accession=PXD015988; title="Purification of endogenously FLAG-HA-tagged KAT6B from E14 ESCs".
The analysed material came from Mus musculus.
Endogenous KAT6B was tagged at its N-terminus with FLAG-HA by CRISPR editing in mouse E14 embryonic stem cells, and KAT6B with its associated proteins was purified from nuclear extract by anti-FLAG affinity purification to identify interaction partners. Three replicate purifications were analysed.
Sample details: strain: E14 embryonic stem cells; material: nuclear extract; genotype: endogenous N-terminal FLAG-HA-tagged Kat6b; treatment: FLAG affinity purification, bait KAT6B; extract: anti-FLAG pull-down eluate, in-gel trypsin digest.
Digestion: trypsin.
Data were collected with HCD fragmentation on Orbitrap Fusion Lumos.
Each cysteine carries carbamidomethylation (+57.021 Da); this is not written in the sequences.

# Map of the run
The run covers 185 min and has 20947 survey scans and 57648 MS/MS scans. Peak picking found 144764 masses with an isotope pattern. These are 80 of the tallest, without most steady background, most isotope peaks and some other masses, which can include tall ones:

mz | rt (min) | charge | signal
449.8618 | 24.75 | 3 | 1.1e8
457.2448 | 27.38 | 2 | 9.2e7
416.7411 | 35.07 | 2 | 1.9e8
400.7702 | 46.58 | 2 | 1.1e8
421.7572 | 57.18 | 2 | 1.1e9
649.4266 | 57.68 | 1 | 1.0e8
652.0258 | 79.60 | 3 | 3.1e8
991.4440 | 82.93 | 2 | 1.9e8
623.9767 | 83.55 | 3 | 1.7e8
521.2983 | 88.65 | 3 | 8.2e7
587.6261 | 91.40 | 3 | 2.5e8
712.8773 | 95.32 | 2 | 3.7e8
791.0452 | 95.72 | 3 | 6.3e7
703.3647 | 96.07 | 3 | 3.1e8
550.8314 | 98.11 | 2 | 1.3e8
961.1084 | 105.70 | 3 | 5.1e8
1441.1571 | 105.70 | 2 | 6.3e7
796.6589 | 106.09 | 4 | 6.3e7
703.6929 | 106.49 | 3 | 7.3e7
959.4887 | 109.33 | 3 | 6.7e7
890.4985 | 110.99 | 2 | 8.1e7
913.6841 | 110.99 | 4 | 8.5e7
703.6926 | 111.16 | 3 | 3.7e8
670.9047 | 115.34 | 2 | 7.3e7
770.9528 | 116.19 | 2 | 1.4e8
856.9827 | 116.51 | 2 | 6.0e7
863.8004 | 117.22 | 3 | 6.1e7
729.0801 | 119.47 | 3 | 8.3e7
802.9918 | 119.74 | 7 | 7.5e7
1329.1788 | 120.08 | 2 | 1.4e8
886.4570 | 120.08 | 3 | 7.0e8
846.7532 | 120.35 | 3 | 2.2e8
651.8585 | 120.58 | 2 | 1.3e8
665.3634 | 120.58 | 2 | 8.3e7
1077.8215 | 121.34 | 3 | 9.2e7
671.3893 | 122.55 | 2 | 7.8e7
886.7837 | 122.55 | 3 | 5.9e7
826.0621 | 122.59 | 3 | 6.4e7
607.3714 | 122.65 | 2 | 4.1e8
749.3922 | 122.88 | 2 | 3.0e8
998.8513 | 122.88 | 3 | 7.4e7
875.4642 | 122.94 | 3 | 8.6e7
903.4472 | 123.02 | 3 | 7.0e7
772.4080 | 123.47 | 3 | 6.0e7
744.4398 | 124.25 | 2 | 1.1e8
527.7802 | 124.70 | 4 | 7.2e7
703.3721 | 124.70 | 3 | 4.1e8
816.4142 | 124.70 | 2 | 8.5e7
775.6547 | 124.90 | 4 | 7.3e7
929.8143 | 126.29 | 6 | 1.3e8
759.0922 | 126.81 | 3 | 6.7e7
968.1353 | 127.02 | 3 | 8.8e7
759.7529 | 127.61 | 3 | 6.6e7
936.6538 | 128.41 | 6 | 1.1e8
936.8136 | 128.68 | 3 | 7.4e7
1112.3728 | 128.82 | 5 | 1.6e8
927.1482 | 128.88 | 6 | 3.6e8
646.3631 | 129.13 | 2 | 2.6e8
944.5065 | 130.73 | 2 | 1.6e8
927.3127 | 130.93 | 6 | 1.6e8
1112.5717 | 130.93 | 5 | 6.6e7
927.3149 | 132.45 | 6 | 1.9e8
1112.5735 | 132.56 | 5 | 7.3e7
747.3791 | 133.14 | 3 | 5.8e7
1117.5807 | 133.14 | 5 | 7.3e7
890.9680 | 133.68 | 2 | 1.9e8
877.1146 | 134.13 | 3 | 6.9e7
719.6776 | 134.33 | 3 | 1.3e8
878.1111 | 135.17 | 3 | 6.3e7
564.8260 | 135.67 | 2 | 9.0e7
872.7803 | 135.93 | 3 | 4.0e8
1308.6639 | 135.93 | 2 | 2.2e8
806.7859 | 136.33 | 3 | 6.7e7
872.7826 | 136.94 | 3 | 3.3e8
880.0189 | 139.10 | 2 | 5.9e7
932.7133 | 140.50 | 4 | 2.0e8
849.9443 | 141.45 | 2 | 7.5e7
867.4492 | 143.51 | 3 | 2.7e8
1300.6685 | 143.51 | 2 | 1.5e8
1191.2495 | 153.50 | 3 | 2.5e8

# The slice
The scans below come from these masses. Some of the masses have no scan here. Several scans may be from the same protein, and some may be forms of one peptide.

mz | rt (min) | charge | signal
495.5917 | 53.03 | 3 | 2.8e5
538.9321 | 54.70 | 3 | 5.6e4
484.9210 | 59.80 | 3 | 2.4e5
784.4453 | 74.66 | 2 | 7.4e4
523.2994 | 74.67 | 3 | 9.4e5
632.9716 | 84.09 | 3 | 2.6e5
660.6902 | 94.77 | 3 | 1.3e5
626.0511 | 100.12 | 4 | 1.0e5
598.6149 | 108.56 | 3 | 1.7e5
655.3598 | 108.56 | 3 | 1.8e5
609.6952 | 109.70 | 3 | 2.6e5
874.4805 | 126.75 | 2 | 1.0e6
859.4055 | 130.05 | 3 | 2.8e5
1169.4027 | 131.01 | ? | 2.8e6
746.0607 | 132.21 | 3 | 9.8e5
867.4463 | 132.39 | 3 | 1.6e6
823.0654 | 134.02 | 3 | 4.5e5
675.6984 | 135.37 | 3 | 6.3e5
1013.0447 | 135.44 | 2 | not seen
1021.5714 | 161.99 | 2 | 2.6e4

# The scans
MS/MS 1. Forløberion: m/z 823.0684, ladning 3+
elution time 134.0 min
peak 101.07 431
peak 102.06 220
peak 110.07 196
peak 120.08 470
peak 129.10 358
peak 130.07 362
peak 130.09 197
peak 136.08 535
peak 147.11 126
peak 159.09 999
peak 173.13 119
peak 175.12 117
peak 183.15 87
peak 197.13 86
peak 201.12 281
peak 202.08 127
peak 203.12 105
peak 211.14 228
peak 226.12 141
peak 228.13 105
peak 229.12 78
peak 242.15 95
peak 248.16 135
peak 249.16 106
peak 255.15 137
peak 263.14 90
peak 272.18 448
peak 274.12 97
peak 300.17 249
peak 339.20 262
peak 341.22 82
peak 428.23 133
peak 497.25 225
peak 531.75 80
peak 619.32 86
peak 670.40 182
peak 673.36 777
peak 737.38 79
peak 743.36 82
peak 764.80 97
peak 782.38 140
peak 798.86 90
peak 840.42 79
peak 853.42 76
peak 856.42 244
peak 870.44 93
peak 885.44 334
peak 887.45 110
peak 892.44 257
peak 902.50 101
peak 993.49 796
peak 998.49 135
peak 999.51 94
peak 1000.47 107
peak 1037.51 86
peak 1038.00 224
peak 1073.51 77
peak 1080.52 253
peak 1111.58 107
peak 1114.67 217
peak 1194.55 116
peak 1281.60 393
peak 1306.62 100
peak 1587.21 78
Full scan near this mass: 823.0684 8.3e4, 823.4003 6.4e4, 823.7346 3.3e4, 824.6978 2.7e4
Matched peaks:
* 147.11 = y1
* 248.16 = y2
* 619.32 = y5
* 782.38 = y6
* 993.49 = y8
* 497.25 = y8^2+
* 1080.52 = y9
* 1194.55 = y10
* 1281.60 = y11
* 300.17 = b2
* 428.23 = b3
* 887.45 = b7
* 1073.51 = b8
* 129.10 = y1-H2O
* 130.09 = y1-NH3
* 531.75 = y9-H2O^2+
* 272.18 = a2
* 341.22 = int. LQV
* 101.07 = imm(Q)
* 102.06 = imm(E)
* 136.08 = imm(Y)
* 159.09 = imm(W)
Leading candidate: WLQVLCSWLSNSPNYEEITK
Conf.: firm, 99%
Source protein: Tuftelin-interacting protein 11 (Tfip11, Q9ERA6)

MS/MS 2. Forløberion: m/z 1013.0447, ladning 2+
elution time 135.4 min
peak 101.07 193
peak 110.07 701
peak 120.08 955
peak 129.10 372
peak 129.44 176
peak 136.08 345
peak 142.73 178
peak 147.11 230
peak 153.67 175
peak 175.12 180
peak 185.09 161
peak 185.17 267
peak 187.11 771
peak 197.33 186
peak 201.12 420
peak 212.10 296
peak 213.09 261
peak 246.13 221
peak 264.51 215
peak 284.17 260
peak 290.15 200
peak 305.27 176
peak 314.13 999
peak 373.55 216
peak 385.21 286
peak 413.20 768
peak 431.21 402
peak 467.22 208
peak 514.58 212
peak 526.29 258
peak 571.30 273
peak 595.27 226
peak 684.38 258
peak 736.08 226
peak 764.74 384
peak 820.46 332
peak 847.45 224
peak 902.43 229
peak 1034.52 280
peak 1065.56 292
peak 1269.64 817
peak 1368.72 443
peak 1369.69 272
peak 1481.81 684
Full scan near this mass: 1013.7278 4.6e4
Matched peaks:
* 147.11 = y1
* 284.17 = y2
* 385.21 = y3
* 571.30 = y4
* 684.38 = y5
* 1269.64 = y10
* 1368.72 = y11
* 1481.81 = y12
* 431.21 = b4
* 129.10 = y1-H2O
* 213.09 = b2-H2O
* 314.13 = b3-H2O
* 413.20 = b4-H2O
* 526.29 = b5-H2O
* 201.12 = int. TV
* 110.07 = imm(H)
Leading candidate: ETTVLLVDELDLLWTHK
Conf.: firm, 99%
Source protein: Origin recognition complex subunit 1 (Orc1, Q9Z1N2)

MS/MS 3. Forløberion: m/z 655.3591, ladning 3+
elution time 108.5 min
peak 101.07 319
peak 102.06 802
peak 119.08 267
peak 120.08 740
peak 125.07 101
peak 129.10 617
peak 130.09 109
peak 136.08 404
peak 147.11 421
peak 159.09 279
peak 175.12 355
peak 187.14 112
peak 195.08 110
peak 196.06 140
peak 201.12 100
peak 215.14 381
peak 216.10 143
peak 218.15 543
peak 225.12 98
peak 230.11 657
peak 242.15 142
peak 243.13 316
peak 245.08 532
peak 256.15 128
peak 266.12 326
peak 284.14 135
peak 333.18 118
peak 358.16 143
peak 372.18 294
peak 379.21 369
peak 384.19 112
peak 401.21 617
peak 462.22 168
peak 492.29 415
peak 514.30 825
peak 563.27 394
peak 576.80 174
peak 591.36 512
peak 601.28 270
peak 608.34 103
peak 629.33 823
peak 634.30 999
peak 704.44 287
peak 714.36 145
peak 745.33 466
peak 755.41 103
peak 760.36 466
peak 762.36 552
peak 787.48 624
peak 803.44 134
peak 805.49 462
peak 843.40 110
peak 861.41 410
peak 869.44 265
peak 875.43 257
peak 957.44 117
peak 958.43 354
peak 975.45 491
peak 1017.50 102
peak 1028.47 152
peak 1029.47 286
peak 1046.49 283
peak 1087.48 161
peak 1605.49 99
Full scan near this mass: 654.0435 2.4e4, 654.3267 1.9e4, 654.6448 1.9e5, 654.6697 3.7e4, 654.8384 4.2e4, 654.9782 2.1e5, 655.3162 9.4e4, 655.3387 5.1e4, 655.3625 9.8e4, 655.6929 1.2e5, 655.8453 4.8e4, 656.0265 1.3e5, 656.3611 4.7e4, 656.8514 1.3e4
Matched peaks:
* 175.12 = y1
* 401.21 = y3
* 514.30 = y4
* 629.33 = y5
* 760.36 = y6
* 861.41 = y7
* 975.45 = y8
* 1046.49 = y9
* 266.12 = b3
* 379.21 = b4
* 492.29 = b5
* 591.36 = b6
* 704.44 = b7
* 805.49 = b8
* 384.19 = y3-NH3
* 843.40 = y7-H2O
* 957.44 = y8-H2O
* 958.43 = y8-NH3
* 1028.47 = y9-H2O
* 1029.47 = y9-NH3
* 787.48 = b8-H2O
* 101.07 = a2
* 187.14 = int. LT-CO
* 215.14 = int. LT
* 216.10 = int. NT
* 102.06 = imm(E)
Leading candidate: GAHLIVLTIANTMDLPER
Conf.: firm, 99%
Source protein: Origin recognition complex subunit 1 (Orc1, Q9Z1N2)

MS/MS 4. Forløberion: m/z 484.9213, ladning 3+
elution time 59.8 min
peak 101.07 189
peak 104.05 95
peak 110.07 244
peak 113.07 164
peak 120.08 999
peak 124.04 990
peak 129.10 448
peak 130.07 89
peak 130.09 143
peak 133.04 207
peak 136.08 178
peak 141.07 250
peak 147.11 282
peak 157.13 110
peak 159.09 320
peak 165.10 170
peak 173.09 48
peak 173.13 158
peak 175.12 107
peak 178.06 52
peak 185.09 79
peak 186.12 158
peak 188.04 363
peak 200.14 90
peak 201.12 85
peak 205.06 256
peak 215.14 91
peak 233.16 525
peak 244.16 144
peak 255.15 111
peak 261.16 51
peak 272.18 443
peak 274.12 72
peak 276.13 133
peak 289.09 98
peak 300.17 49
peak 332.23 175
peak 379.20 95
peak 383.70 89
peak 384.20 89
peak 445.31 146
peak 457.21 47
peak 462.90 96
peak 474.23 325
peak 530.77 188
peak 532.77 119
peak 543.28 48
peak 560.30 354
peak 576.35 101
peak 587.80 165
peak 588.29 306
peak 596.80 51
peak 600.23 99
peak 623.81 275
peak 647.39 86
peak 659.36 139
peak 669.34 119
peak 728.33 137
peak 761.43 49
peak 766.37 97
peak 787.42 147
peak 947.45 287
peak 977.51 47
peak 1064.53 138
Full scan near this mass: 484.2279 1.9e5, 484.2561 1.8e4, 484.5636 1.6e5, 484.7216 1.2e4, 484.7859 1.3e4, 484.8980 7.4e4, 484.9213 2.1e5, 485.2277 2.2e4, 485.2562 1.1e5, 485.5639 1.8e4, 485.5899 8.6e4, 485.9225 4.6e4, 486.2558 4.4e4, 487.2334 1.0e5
Matched peaks:
* 147.11 = y1
* 332.23 = y3
* 445.31 = y4
* 576.35 = y5
* 647.39 = y6
* 761.43 = y7
* 977.51 = y9
* 1064.53 = y10
* 532.77 = y10^2+
* 596.80 = y11^2+
* 261.16 = b2
* 129.10 = y1-H2O
* 130.09 = y1-NH3
* 587.80 = y11-H2O^2+
* 588.29 = y11-NH3^2+
* 233.16 = a2
* 101.07 = imm(Q)
* 104.05 = imm(M)
* 120.08 = imm(F)
Leading candidate: LFQSDTNAMLGKK
Conf.: firm, 99%
Source protein: YEATS domain-containing protein 4 (Yeats4, Q9CR11)

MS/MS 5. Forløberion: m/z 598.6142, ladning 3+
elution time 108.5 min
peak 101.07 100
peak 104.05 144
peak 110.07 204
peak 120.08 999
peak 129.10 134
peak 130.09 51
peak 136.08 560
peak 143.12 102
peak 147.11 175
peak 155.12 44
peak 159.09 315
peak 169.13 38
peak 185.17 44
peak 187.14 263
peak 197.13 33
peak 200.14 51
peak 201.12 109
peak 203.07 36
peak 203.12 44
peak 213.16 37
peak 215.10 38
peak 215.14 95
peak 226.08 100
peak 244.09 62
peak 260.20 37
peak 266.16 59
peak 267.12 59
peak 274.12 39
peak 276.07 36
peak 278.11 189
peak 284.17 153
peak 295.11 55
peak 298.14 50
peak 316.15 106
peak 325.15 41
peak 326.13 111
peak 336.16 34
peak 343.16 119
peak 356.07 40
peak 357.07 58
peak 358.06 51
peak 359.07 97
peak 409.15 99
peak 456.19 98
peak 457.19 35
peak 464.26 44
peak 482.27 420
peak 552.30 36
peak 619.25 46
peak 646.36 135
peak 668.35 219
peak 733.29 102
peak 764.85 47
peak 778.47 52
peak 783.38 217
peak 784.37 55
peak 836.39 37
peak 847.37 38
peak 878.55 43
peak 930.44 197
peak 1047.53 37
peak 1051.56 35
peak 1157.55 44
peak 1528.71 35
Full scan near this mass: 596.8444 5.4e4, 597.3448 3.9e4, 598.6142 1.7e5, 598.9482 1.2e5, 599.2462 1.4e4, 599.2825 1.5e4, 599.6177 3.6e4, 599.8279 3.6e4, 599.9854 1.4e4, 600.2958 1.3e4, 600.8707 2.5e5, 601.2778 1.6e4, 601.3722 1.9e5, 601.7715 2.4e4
Matched peaks:
* 147.11 = y1
* 284.17 = y2
* 482.27 = y4
* 668.35 = y5
* 783.38 = y6
* 930.44 = y7
* 244.09 = b2
* 343.16 = b3
* 129.10 = y1-H2O
* 130.09 = y1-NH3
* 266.16 = y2-H2O
* 464.26 = y4-H2O
* 226.08 = b2-H2O
* 325.15 = b3-H2O
* 326.13 = b3-NH3
* 456.19 = b4-H2O
* 619.25 = b5-H2O
* 733.29 = b6-H2O
* 847.37 = b7-NH3
* 101.07 = a1
* 215.10 = int. DV
* 267.12 = int. MY-CO
* 278.11 = int. YN
* 295.11 = int. MY
* 336.16 = int. PTH
* 409.15 = int. MYN
* 104.05 = imm(M)
* 110.07 = imm(H)
* 120.08 = imm(F)
* 136.08 = imm(Y)
* 159.09 = imm(W)
Leading candidate: QDVMYNLFDWPTHK
Conf.: firm, 99%
Source protein: Origin recognition complex subunit 1 (Orc1, Q9Z1N2)

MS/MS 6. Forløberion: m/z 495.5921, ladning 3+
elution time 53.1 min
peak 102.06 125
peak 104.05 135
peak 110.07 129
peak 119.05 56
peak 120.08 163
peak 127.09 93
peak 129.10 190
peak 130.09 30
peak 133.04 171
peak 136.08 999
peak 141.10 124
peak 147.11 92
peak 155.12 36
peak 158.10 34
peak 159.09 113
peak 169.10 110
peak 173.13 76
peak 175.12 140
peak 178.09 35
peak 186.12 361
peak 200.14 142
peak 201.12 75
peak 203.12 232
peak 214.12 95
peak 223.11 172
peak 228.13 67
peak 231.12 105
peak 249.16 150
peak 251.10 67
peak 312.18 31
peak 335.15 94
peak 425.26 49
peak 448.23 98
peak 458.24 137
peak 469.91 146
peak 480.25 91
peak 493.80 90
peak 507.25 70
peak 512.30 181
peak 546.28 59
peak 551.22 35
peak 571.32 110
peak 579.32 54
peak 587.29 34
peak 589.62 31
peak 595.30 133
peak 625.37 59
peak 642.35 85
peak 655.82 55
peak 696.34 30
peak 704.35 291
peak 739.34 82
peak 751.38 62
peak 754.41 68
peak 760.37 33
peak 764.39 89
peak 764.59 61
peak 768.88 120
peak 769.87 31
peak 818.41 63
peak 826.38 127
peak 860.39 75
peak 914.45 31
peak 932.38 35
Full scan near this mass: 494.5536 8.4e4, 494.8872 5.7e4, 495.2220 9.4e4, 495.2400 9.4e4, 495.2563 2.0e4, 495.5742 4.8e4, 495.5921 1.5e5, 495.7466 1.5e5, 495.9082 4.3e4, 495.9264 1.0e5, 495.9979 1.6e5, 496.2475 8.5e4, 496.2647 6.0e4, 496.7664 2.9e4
Matched peaks:
* 175.12 = y1
* 425.26 = y3
* 512.30 = y4
* 625.37 = y5
* 754.41 = y6
* 914.45 = y7
* 458.24 = b4
* 571.32 = b5
* 860.39 = b7
* 655.82 = b11^2+
* 102.06 = imm(E)
* 110.07 = imm(H)
* 133.04 = imm(C(cam))
Leading candidate: RATEICELSHLR
Conf.: good, 90%
Source protein: Origin recognition complex subunit 1 (Orc1, Q9Z1N2)

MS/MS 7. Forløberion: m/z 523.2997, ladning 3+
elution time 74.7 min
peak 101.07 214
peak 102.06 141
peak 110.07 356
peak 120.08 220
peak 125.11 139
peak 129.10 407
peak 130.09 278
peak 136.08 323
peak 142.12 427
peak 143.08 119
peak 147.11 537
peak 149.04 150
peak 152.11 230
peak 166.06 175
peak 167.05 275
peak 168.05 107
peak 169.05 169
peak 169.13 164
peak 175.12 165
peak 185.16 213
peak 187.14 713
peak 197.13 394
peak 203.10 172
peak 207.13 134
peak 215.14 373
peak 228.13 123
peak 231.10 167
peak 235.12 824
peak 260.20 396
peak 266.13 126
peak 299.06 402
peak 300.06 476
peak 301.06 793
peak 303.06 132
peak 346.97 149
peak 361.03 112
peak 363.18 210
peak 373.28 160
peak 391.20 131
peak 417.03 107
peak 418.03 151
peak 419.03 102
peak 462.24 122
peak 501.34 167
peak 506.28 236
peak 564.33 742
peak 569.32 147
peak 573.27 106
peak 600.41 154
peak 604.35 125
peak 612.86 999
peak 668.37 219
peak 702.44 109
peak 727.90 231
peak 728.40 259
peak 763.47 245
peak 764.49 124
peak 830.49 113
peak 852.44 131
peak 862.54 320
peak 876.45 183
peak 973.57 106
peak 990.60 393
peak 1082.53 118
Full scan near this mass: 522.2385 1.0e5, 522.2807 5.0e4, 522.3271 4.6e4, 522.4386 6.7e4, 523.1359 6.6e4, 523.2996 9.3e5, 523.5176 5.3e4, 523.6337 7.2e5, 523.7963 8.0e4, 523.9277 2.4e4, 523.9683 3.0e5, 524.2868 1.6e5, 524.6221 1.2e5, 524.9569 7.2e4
Matched peaks:
* 147.11 = y1
* 260.20 = y2
* 373.28 = y3
* 187.14 = y3^2+
* 501.34 = y4
* 600.41 = y5
* 763.47 = y6
* 862.54 = y7
* 990.60 = y8
* 564.33 = y9^2+
* 612.86 = y10^2+
* 727.90 = y12^2+
* 215.14 = b2
* 129.10 = y1-H2O
* 130.09 = y1-NH3
* 973.57 = y8-NH3
* 604.35 = y10-NH3^2+
* 668.37 = y11-H2O^2+
* 197.13 = b2-H2O
* 203.10 = int. TE-CO
* 207.13 = int. PH-CO
* 228.13 = int. QV
* 231.10 = int. TE
* 235.12 = int. PH
* 266.13 = int. HQ
* 363.18 = int. PHQ
* 391.20 = int. QVY
* 462.24 = int. PHQV
* 101.07 = imm(Q)
* 102.06 = imm(E)
* 110.07 = imm(H)
* 136.08 = imm(Y)
* 728.40 = y12^2+ M+1
Leading candidate: LTEPHQVYVQILK
Conf.: firm, 99%
Source protein: Origin recognition complex subunit 1 (Orc1, Q9Z1N2)

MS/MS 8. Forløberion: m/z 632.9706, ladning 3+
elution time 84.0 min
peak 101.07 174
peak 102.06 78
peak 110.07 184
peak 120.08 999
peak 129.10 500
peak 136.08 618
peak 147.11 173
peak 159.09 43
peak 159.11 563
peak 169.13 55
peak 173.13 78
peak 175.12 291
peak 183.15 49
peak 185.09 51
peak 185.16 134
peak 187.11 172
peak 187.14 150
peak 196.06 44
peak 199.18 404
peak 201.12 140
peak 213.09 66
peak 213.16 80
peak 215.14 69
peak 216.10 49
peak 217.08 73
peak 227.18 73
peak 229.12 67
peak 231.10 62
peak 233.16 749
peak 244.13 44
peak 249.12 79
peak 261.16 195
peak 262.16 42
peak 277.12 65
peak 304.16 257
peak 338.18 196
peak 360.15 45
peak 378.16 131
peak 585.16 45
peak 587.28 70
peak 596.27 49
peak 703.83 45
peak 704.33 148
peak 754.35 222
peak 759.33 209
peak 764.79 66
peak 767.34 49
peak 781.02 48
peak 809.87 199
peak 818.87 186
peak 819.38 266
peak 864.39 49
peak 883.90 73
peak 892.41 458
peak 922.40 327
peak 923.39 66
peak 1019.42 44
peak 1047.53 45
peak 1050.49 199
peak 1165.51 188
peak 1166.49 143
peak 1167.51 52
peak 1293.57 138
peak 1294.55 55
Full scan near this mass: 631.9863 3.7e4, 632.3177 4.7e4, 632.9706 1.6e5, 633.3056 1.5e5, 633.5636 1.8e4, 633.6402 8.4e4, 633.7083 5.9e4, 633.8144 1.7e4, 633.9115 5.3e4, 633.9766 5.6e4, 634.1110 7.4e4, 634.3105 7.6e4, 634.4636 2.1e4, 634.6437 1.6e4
Matched peaks:
* 175.12 = y1
* 338.18 = y2
* 596.27 = y4
* 759.33 = y5
* 922.40 = y6
* 1050.49 = y7
* 1165.51 = y8
* 1293.57 = y9
* 703.83 = y10^2+
* 754.35 = y11^2+
* 818.87 = y12^2+
* 892.41 = y13^2+
* 261.16 = b2
* 809.87 = y12-H2O^2+
* 883.90 = y13-NH3^2+
* 233.16 = a2
* 187.14 = int. TL-CO
* 213.09 = int. ET-H2O
* 215.14 = int. TL
* 231.10 = int. ET
* 244.13 = int. DK
* 249.12 = int. FE-CO
* 277.12 = int. FE
* 360.15 = int. FET-H2O
* 378.16 = int. FET
* 101.07 = imm(Q)
* 102.06 = imm(E)
* 120.08 = imm(F)
* 136.08 = imm(Y)
* 819.38 = y12^2+ M+1
Leading candidate: IFETLQDKYYEEYR
Conf.: firm, 99%
Source protein: Tuftelin-interacting protein 11 (Tfip11, Q9ERA6)

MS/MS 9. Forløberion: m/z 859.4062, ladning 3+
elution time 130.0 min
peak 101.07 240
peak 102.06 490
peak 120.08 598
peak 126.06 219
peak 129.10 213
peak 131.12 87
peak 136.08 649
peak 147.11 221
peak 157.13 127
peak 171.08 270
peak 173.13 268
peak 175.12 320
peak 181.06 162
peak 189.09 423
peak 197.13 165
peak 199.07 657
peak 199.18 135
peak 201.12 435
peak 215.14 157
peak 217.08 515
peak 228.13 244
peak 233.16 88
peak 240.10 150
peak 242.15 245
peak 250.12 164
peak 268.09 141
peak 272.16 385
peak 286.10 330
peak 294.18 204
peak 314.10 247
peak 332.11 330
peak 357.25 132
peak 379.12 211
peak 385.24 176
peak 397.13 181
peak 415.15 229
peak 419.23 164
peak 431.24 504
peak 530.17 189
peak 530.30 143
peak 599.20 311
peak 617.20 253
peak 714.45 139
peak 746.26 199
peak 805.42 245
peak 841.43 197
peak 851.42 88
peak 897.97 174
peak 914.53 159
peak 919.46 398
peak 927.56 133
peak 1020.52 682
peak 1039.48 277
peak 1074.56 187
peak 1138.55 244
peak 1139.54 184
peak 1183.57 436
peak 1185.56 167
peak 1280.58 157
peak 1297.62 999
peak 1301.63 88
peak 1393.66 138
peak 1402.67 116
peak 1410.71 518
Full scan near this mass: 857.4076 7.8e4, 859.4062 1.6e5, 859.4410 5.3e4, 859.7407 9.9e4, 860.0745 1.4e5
Matched peaks:
* 147.11 = y1
* 294.18 = y2
* 431.24 = y3
* 530.30 = y4
* 805.42 = y7
* 919.46 = y8
* 1020.52 = y9
* 1183.57 = y10
* 1297.62 = y11
* 1410.71 = y12
* 841.43 = y15^2+
* 897.97 = y16^2+
* 217.08 = b2
* 1393.66 = b13
* 129.10 = y1-H2O
* 1280.58 = y11-NH3
* 199.07 = b2-H2O
* 286.10 = b3-H2O
* 415.15 = b4-H2O
* 530.17 = b5-H2O
* 617.20 = b6-H2O
* 102.06 = a1
* 189.09 = a2
* 173.13 = int. LS-CO
* 201.12 = int. LS
* 228.13 = int. IN
* 272.16 = int. LSA
* 314.10 = int. SED-H2O
* 332.11 = int. SED
* 385.24 = int. LSAI
* 419.23 = int. FLSA
* 120.08 = imm(F)
* 136.08 = imm(Y)
Leading candidate: ESSEDSFLSAIINYTNSSTVHFK
Conf.: firm, 99%
Source protein: Afadin (Afdn, Q9QZQ1)

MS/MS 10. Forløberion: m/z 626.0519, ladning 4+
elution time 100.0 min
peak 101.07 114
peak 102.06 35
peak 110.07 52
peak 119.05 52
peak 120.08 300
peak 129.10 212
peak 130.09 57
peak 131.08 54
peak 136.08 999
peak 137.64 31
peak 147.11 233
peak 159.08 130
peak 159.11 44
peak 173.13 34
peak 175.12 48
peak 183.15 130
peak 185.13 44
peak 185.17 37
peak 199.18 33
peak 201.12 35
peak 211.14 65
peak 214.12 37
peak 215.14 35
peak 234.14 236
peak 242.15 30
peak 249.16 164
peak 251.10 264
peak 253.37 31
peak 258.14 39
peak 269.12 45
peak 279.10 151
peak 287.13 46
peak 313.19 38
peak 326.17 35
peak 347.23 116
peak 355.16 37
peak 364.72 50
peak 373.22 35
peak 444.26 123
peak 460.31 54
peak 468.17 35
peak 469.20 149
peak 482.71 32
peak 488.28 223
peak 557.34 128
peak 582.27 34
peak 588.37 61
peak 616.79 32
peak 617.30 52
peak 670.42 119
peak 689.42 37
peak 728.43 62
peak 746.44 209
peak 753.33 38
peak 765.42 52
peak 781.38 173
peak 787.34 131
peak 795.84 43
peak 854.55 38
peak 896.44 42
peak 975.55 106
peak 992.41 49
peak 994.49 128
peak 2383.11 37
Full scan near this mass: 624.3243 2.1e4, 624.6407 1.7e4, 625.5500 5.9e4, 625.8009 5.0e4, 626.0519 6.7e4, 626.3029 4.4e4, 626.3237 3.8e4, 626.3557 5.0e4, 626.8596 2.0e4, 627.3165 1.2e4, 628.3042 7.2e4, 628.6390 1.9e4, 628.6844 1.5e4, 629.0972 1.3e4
Matched peaks:
* 147.11 = y1
* 234.14 = y2
* 347.23 = y3
* 460.31 = y4
* 588.37 = y5
* 689.42 = y6
* 746.44 = y7
* 279.10 = b2
* 992.41 = b7
* 795.84 = b13^2+
* 129.10 = y1-H2O
* 130.09 = y1-NH3
* 728.43 = y7-H2O
* 364.72 = y7-H2O^2+
* 787.34 = b13-NH3^2+
* 251.10 = a2
* 131.08 = int. GT-CO
* 159.08 = int. GT
* 173.13 = int. IS-CO
* 183.15 = int. PL-CO
* 201.12 = int. IS
* 211.14 = int. PL
* 242.15 = int. QI
* 269.12 = int. GTQ-H2O
* 287.13 = int. GTQ
* 101.07 = imm(Q)
* 102.06 = imm(E)
* 110.07 = imm(H)
* 120.08 = imm(F)
* 136.08 = imm(Y)
Leading candidate: DYFKDWHPLEDGSYGTQIISK as its M+2 isotope
Conf.: firm, 99%
Source protein: Tuftelin-interacting protein 11 (Tfip11, Q9ERA6)

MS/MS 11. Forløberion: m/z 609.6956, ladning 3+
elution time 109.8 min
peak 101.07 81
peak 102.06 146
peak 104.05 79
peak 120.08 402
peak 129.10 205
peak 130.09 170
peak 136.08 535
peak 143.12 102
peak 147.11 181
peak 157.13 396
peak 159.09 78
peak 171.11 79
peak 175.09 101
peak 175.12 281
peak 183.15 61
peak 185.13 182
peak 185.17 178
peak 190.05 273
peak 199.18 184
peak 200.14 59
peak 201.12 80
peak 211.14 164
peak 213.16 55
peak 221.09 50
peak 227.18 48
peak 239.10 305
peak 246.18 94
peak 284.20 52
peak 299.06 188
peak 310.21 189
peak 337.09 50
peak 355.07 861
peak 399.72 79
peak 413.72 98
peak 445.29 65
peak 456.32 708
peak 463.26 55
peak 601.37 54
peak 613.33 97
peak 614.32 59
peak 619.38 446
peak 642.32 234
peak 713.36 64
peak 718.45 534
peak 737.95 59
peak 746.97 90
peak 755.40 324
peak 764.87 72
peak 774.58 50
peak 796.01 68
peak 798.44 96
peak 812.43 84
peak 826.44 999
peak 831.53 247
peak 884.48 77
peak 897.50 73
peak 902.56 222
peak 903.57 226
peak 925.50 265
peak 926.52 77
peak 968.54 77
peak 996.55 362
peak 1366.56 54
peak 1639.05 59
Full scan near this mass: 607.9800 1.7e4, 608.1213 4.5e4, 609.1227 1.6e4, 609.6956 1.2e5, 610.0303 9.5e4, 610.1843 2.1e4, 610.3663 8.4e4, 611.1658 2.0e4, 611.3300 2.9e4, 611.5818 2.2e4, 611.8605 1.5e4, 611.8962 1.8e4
Matched peaks:
* 147.11 = y1
* 246.18 = y2
* 456.32 = y4
* 619.38 = y5
* 718.45 = y6
* 831.53 = y7
* 902.56 = y8
* 185.13 = b2
* 642.32 = b6
* 755.40 = b7
* 826.44 = b8
* 413.72 = b8^2+
* 925.50 = b9
* 463.26 = b9^2+
* 996.55 = b10
* 129.10 = y1-H2O
* 130.09 = y1-NH3
* 157.13 = a2
* 798.44 = a8
* 968.54 = a10
* 143.12 = int. AV-CO
* 171.11 = int. AV
* 183.15 = int. PL-CO
* 185.17 = int. IV-CO
* 211.14 = int. PL
* 213.16 = int. IV
* 284.20 = int. LAV
* 310.21 = int. PLV
* 136.08 = imm(Y)
* 903.57 = y8 M+1
Leading candidate: LADRADLAVAIVYPLVK
Conf.: firm, 99%
Source protein: Tuftelin-interacting protein 11 (Tfip11, Q9ERA6)

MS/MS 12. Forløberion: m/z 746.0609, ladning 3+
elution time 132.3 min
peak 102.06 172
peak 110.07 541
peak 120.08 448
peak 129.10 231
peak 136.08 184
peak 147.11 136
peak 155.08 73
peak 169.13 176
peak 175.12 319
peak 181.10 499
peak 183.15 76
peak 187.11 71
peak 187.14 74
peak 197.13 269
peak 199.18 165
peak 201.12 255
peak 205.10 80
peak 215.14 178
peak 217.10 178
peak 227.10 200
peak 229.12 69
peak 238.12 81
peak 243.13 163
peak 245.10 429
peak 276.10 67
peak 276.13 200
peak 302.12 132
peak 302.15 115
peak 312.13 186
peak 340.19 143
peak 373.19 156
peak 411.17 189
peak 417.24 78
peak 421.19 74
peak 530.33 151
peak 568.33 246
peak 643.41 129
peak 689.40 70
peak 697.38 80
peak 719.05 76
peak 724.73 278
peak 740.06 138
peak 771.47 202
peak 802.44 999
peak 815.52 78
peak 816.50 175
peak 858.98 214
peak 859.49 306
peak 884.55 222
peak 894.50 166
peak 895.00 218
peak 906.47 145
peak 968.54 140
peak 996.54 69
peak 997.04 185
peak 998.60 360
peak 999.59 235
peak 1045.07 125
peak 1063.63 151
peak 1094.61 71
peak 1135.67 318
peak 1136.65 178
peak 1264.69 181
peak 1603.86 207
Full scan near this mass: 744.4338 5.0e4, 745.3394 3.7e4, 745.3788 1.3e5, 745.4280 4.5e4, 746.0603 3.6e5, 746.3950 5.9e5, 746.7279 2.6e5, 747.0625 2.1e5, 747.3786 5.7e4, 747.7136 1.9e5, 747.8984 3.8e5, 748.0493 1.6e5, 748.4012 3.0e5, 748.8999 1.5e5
Matched peaks:
* 175.12 = y1
* 417.24 = y3
* 530.33 = y4
* 643.41 = y5
* 771.47 = y6
* 884.55 = y7
* 998.60 = y8
* 1135.67 = y9
* 568.33 = y9^2+
* 1264.69 = y10
* 689.40 = y11^2+
* 1603.86 = y13
* 802.44 = y13^2+
* 858.98 = y14^2+
* 894.50 = y15^2+
* 996.54 = y17^2+
* 1045.07 = y18^2+
* 245.10 = b2
* 302.12 = b3
* 181.10 = b2-CH4SO
* 238.12 = b3-CH4SO
* 217.10 = a2
* 724.73 = prec-CH4SO^3+
* 740.06 = prec-H2O^3+
* 155.08 = int. PG
* 205.10 = int. GF
* 215.14 = int. EL-CO
* 227.10 = int. PE
* 243.13 = int. EL
* 276.13 = int. GFA
* 302.15 = int. PGF
* 340.19 = int. LPE
* 373.19 = int. PGFA
* 102.06 = imm(E)
* 110.07 = imm(H)
* 120.08 = imm(F)
* 895.00 = y15^2+ M+1
Leading candidate: M[Oxidation]PGFALPELEHNLQLLIER
Conf.: firm, 99%
Source protein: Tuftelin-interacting protein 11 (Tfip11, Q9ERA6)

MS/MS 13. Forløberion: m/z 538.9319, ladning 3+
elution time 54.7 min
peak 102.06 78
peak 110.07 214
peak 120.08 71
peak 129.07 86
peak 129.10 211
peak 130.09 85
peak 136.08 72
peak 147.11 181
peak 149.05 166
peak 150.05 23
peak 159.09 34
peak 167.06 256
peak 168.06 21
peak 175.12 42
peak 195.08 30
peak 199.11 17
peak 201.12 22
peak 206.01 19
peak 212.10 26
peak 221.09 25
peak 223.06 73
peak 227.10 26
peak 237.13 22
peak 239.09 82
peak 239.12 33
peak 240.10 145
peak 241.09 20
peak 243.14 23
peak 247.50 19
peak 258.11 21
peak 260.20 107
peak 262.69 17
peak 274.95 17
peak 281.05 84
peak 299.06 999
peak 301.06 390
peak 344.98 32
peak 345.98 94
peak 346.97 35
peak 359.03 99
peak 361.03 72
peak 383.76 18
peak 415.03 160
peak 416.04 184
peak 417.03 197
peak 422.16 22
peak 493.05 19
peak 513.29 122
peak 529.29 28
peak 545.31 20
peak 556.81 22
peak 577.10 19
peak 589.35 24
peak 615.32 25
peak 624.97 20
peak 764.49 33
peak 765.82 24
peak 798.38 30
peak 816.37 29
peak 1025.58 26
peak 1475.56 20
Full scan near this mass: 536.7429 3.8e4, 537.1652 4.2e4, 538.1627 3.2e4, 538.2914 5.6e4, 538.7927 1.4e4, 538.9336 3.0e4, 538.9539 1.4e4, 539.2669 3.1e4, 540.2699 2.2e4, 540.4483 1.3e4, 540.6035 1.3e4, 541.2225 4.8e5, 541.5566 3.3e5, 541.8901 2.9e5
Matched peaks:
* 147.11 = y1
* 260.20 = y2
* 1025.58 = y8
* 513.29 = y8^2+
* 556.81 = y9^2+
* 258.11 = b2
* 129.10 = y1-H2O
* 130.09 = y1-NH3
* 240.10 = b2-H2O
* 102.06 = a1
* 159.09 = imm(W)
Leading candidate: EQEDSPEWQKPLK as its M+1 isotope
Conf.: good, 85%
Source protein: Origin recognition complex subunit 1 (Orc1, Q9Z1N2)

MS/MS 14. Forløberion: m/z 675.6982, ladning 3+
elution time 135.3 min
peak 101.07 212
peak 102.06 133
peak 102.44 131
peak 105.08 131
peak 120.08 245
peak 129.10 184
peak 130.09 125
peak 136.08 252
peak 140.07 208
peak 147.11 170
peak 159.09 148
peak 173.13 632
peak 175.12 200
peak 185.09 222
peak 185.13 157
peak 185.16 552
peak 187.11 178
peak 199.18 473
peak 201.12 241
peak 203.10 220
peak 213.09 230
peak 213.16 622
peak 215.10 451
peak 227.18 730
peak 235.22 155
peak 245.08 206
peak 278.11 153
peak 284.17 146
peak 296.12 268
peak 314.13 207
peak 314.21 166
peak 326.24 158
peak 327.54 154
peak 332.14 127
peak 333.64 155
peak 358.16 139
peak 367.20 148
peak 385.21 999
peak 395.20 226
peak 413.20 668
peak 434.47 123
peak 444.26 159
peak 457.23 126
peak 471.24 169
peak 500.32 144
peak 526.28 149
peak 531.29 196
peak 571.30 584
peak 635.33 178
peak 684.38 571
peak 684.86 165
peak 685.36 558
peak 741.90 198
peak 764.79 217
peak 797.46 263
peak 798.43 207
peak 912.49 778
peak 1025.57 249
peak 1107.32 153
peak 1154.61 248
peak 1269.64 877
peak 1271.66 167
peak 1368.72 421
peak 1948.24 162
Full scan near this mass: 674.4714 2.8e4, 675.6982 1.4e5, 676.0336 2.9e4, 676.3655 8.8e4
Same neutral mass as scan 2, in a different charge state and at about the same time. The peaks in common include that scan's y1, y2, y3, y4, y5, y10 and y11.
Matched peaks:
* 147.11 = y1
* 284.17 = y2
* 385.21 = y3
* 571.30 = y4
* 684.38 = y5
* 797.46 = y6
* 912.49 = y7
* 1025.57 = y8
* 1154.61 = y9
* 1269.64 = y10
* 635.33 = y10^2+
* 1368.72 = y11
* 684.86 = y11^2+
* 332.14 = b3
* 129.10 = y1-H2O
* 130.09 = y1-NH3
* 213.09 = b2-H2O
* 314.13 = b3-H2O
* 413.20 = b4-H2O
* 526.28 = b5-H2O
* 102.06 = a1
* 203.10 = a2
* 173.13 = int. TV-CO
* 185.16 = int. VL-CO
* 187.11 = int. VD-CO
* 199.18 = int. LL-CO
* 201.12 = int. TV
* 213.16 = int. VL
* 215.10 = int. VD
* 227.18 = int. LL
* 245.08 = int. DE
* 314.21 = int. TVL
* 326.24 = int. VLL
* 358.16 = int. DEL
* 471.24 = int. ELDL
* 159.09 = imm(W)
Leading candidate: ETTVLLVDELDLLWTHK
Conf.: firm, 99%
Source protein: Origin recognition complex subunit 1 (Orc1, Q9Z1N2)

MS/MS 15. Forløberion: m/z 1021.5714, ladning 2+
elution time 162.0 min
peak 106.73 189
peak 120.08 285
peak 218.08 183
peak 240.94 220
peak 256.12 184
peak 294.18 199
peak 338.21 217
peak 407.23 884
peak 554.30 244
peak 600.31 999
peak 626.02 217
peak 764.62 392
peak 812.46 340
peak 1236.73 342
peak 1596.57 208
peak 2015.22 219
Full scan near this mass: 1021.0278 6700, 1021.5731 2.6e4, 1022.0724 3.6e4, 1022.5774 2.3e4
Matched peaks:
* 600.31 = y7
* 812.46 = y9
* 1236.73 = y13
* 338.21 = b3
* 407.23 = b4-H2O
* 554.30 = b5-H2O
* 120.08 = imm(F)
Leading candidate: [Gln->pyro-Glu]-QIISFFSPLTILVGPNGAGK
Conf.: tentative, 60%
Source protein: DNA repair protein RAD50 (Rad50, P70388), if the peptide is right

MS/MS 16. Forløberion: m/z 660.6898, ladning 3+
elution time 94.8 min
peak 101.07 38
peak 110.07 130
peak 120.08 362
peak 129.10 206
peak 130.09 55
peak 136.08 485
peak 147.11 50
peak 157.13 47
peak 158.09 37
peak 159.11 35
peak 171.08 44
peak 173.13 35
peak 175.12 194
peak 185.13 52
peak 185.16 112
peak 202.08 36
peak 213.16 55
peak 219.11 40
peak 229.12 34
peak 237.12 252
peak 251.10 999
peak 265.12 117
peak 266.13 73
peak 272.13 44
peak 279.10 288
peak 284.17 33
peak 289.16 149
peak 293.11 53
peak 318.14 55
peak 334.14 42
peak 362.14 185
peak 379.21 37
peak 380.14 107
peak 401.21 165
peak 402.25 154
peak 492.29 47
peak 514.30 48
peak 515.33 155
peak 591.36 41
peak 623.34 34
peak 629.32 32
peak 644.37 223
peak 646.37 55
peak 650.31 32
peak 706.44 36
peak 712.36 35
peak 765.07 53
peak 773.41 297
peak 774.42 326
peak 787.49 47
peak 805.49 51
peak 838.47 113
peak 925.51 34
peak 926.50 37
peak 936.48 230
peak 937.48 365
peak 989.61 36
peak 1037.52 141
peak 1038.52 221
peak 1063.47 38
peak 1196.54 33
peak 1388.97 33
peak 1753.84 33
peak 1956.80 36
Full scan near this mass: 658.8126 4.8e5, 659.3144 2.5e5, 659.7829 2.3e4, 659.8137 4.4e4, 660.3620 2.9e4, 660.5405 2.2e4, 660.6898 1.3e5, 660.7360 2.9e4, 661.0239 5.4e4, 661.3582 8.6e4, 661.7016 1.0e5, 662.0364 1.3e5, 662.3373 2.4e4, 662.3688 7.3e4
Against scan 3, this peptide measures about 15.99 Da heavier. Recurring here: scan 3's b4, b5, b6, b8, y1, y3, y4 and y5.
Matched peaks:
* 175.12 = y1
* 401.21 = y3
* 514.30 = y4
* 629.32 = y5
* 926.50 = y16^2+
* 266.13 = b3
* 379.21 = b4
* 492.29 = b5
* 591.36 = b6
* 805.49 = b8
* 989.61 = b10
* 158.09 = y1-NH3
* 712.36 = y6-CH4SO
* 787.49 = b8-H2O
* 101.07 = a2
* 110.07 = imm(H)
Leading candidate: GAHLIVLTIANTM[Oxidation]DLPER
Conf.: good, 90%
Source protein: Origin recognition complex subunit 1 (Orc1, Q9Z1N2)

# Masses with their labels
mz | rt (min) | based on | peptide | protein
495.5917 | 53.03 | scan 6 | RATEICELSHLR | Orc1
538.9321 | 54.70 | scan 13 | EQEDSPEWQKPLK as its M+1 isotope | Orc1
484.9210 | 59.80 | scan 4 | LFQSDTNAMLGKK | Yeats4
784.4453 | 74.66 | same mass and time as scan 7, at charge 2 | LTEPHQVYVQILK | Orc1
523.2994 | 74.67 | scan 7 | LTEPHQVYVQILK | Orc1
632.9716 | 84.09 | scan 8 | IFETLQDKYYEEYR | Tfip11
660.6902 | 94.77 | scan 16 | GAHLIVLTIANTM[Oxidation]DLPER | Orc1
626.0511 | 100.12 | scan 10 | DYFKDWHPLEDGSYGTQIISK as its M+2 isotope | Tfip11
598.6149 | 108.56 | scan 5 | QDVMYNLFDWPTHK | Orc1
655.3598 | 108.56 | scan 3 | GAHLIVLTIANTMDLPER | Orc1
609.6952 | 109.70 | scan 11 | LADRADLAVAIVYPLVK | Tfip11
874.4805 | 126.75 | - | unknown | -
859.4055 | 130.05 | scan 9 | ESSEDSFLSAIINYTNSSTVHFK | Afdn
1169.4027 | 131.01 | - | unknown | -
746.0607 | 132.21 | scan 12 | M[Oxidation]PGFALPELEHNLQLLIER | Tfip11
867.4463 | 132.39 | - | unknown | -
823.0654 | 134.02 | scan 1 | WLQVLCSWLSNSPNYEEITK | Tfip11
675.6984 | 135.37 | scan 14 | ETTVLLVDELDLLWTHK | Orc1
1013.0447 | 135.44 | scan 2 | ETTVLLVDELDLLWTHK | Orc1
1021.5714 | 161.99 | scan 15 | [Gln->pyro-Glu]-QIISFFSPLTILVGPNGAGK (uncertain) | Rad50, if the peptide is right

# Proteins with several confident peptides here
- Scans 1, 8, 10, 11 and 12: 5 peptides of Tuftelin-interacting protein 11 (Tfip11, Q9ERA6). These scans cover residues 313-331, 404-455 and 663-682 of its 838 residues.
- Scans 2, 3, 5, 6, 7, 13, 14 and 16: 6 peptides of Origin recognition complex subunit 1 (Orc1, Q9Z1N2). These scans cover residues 177-189, 552-564, 592-640 and 707-718 of its 840 residues.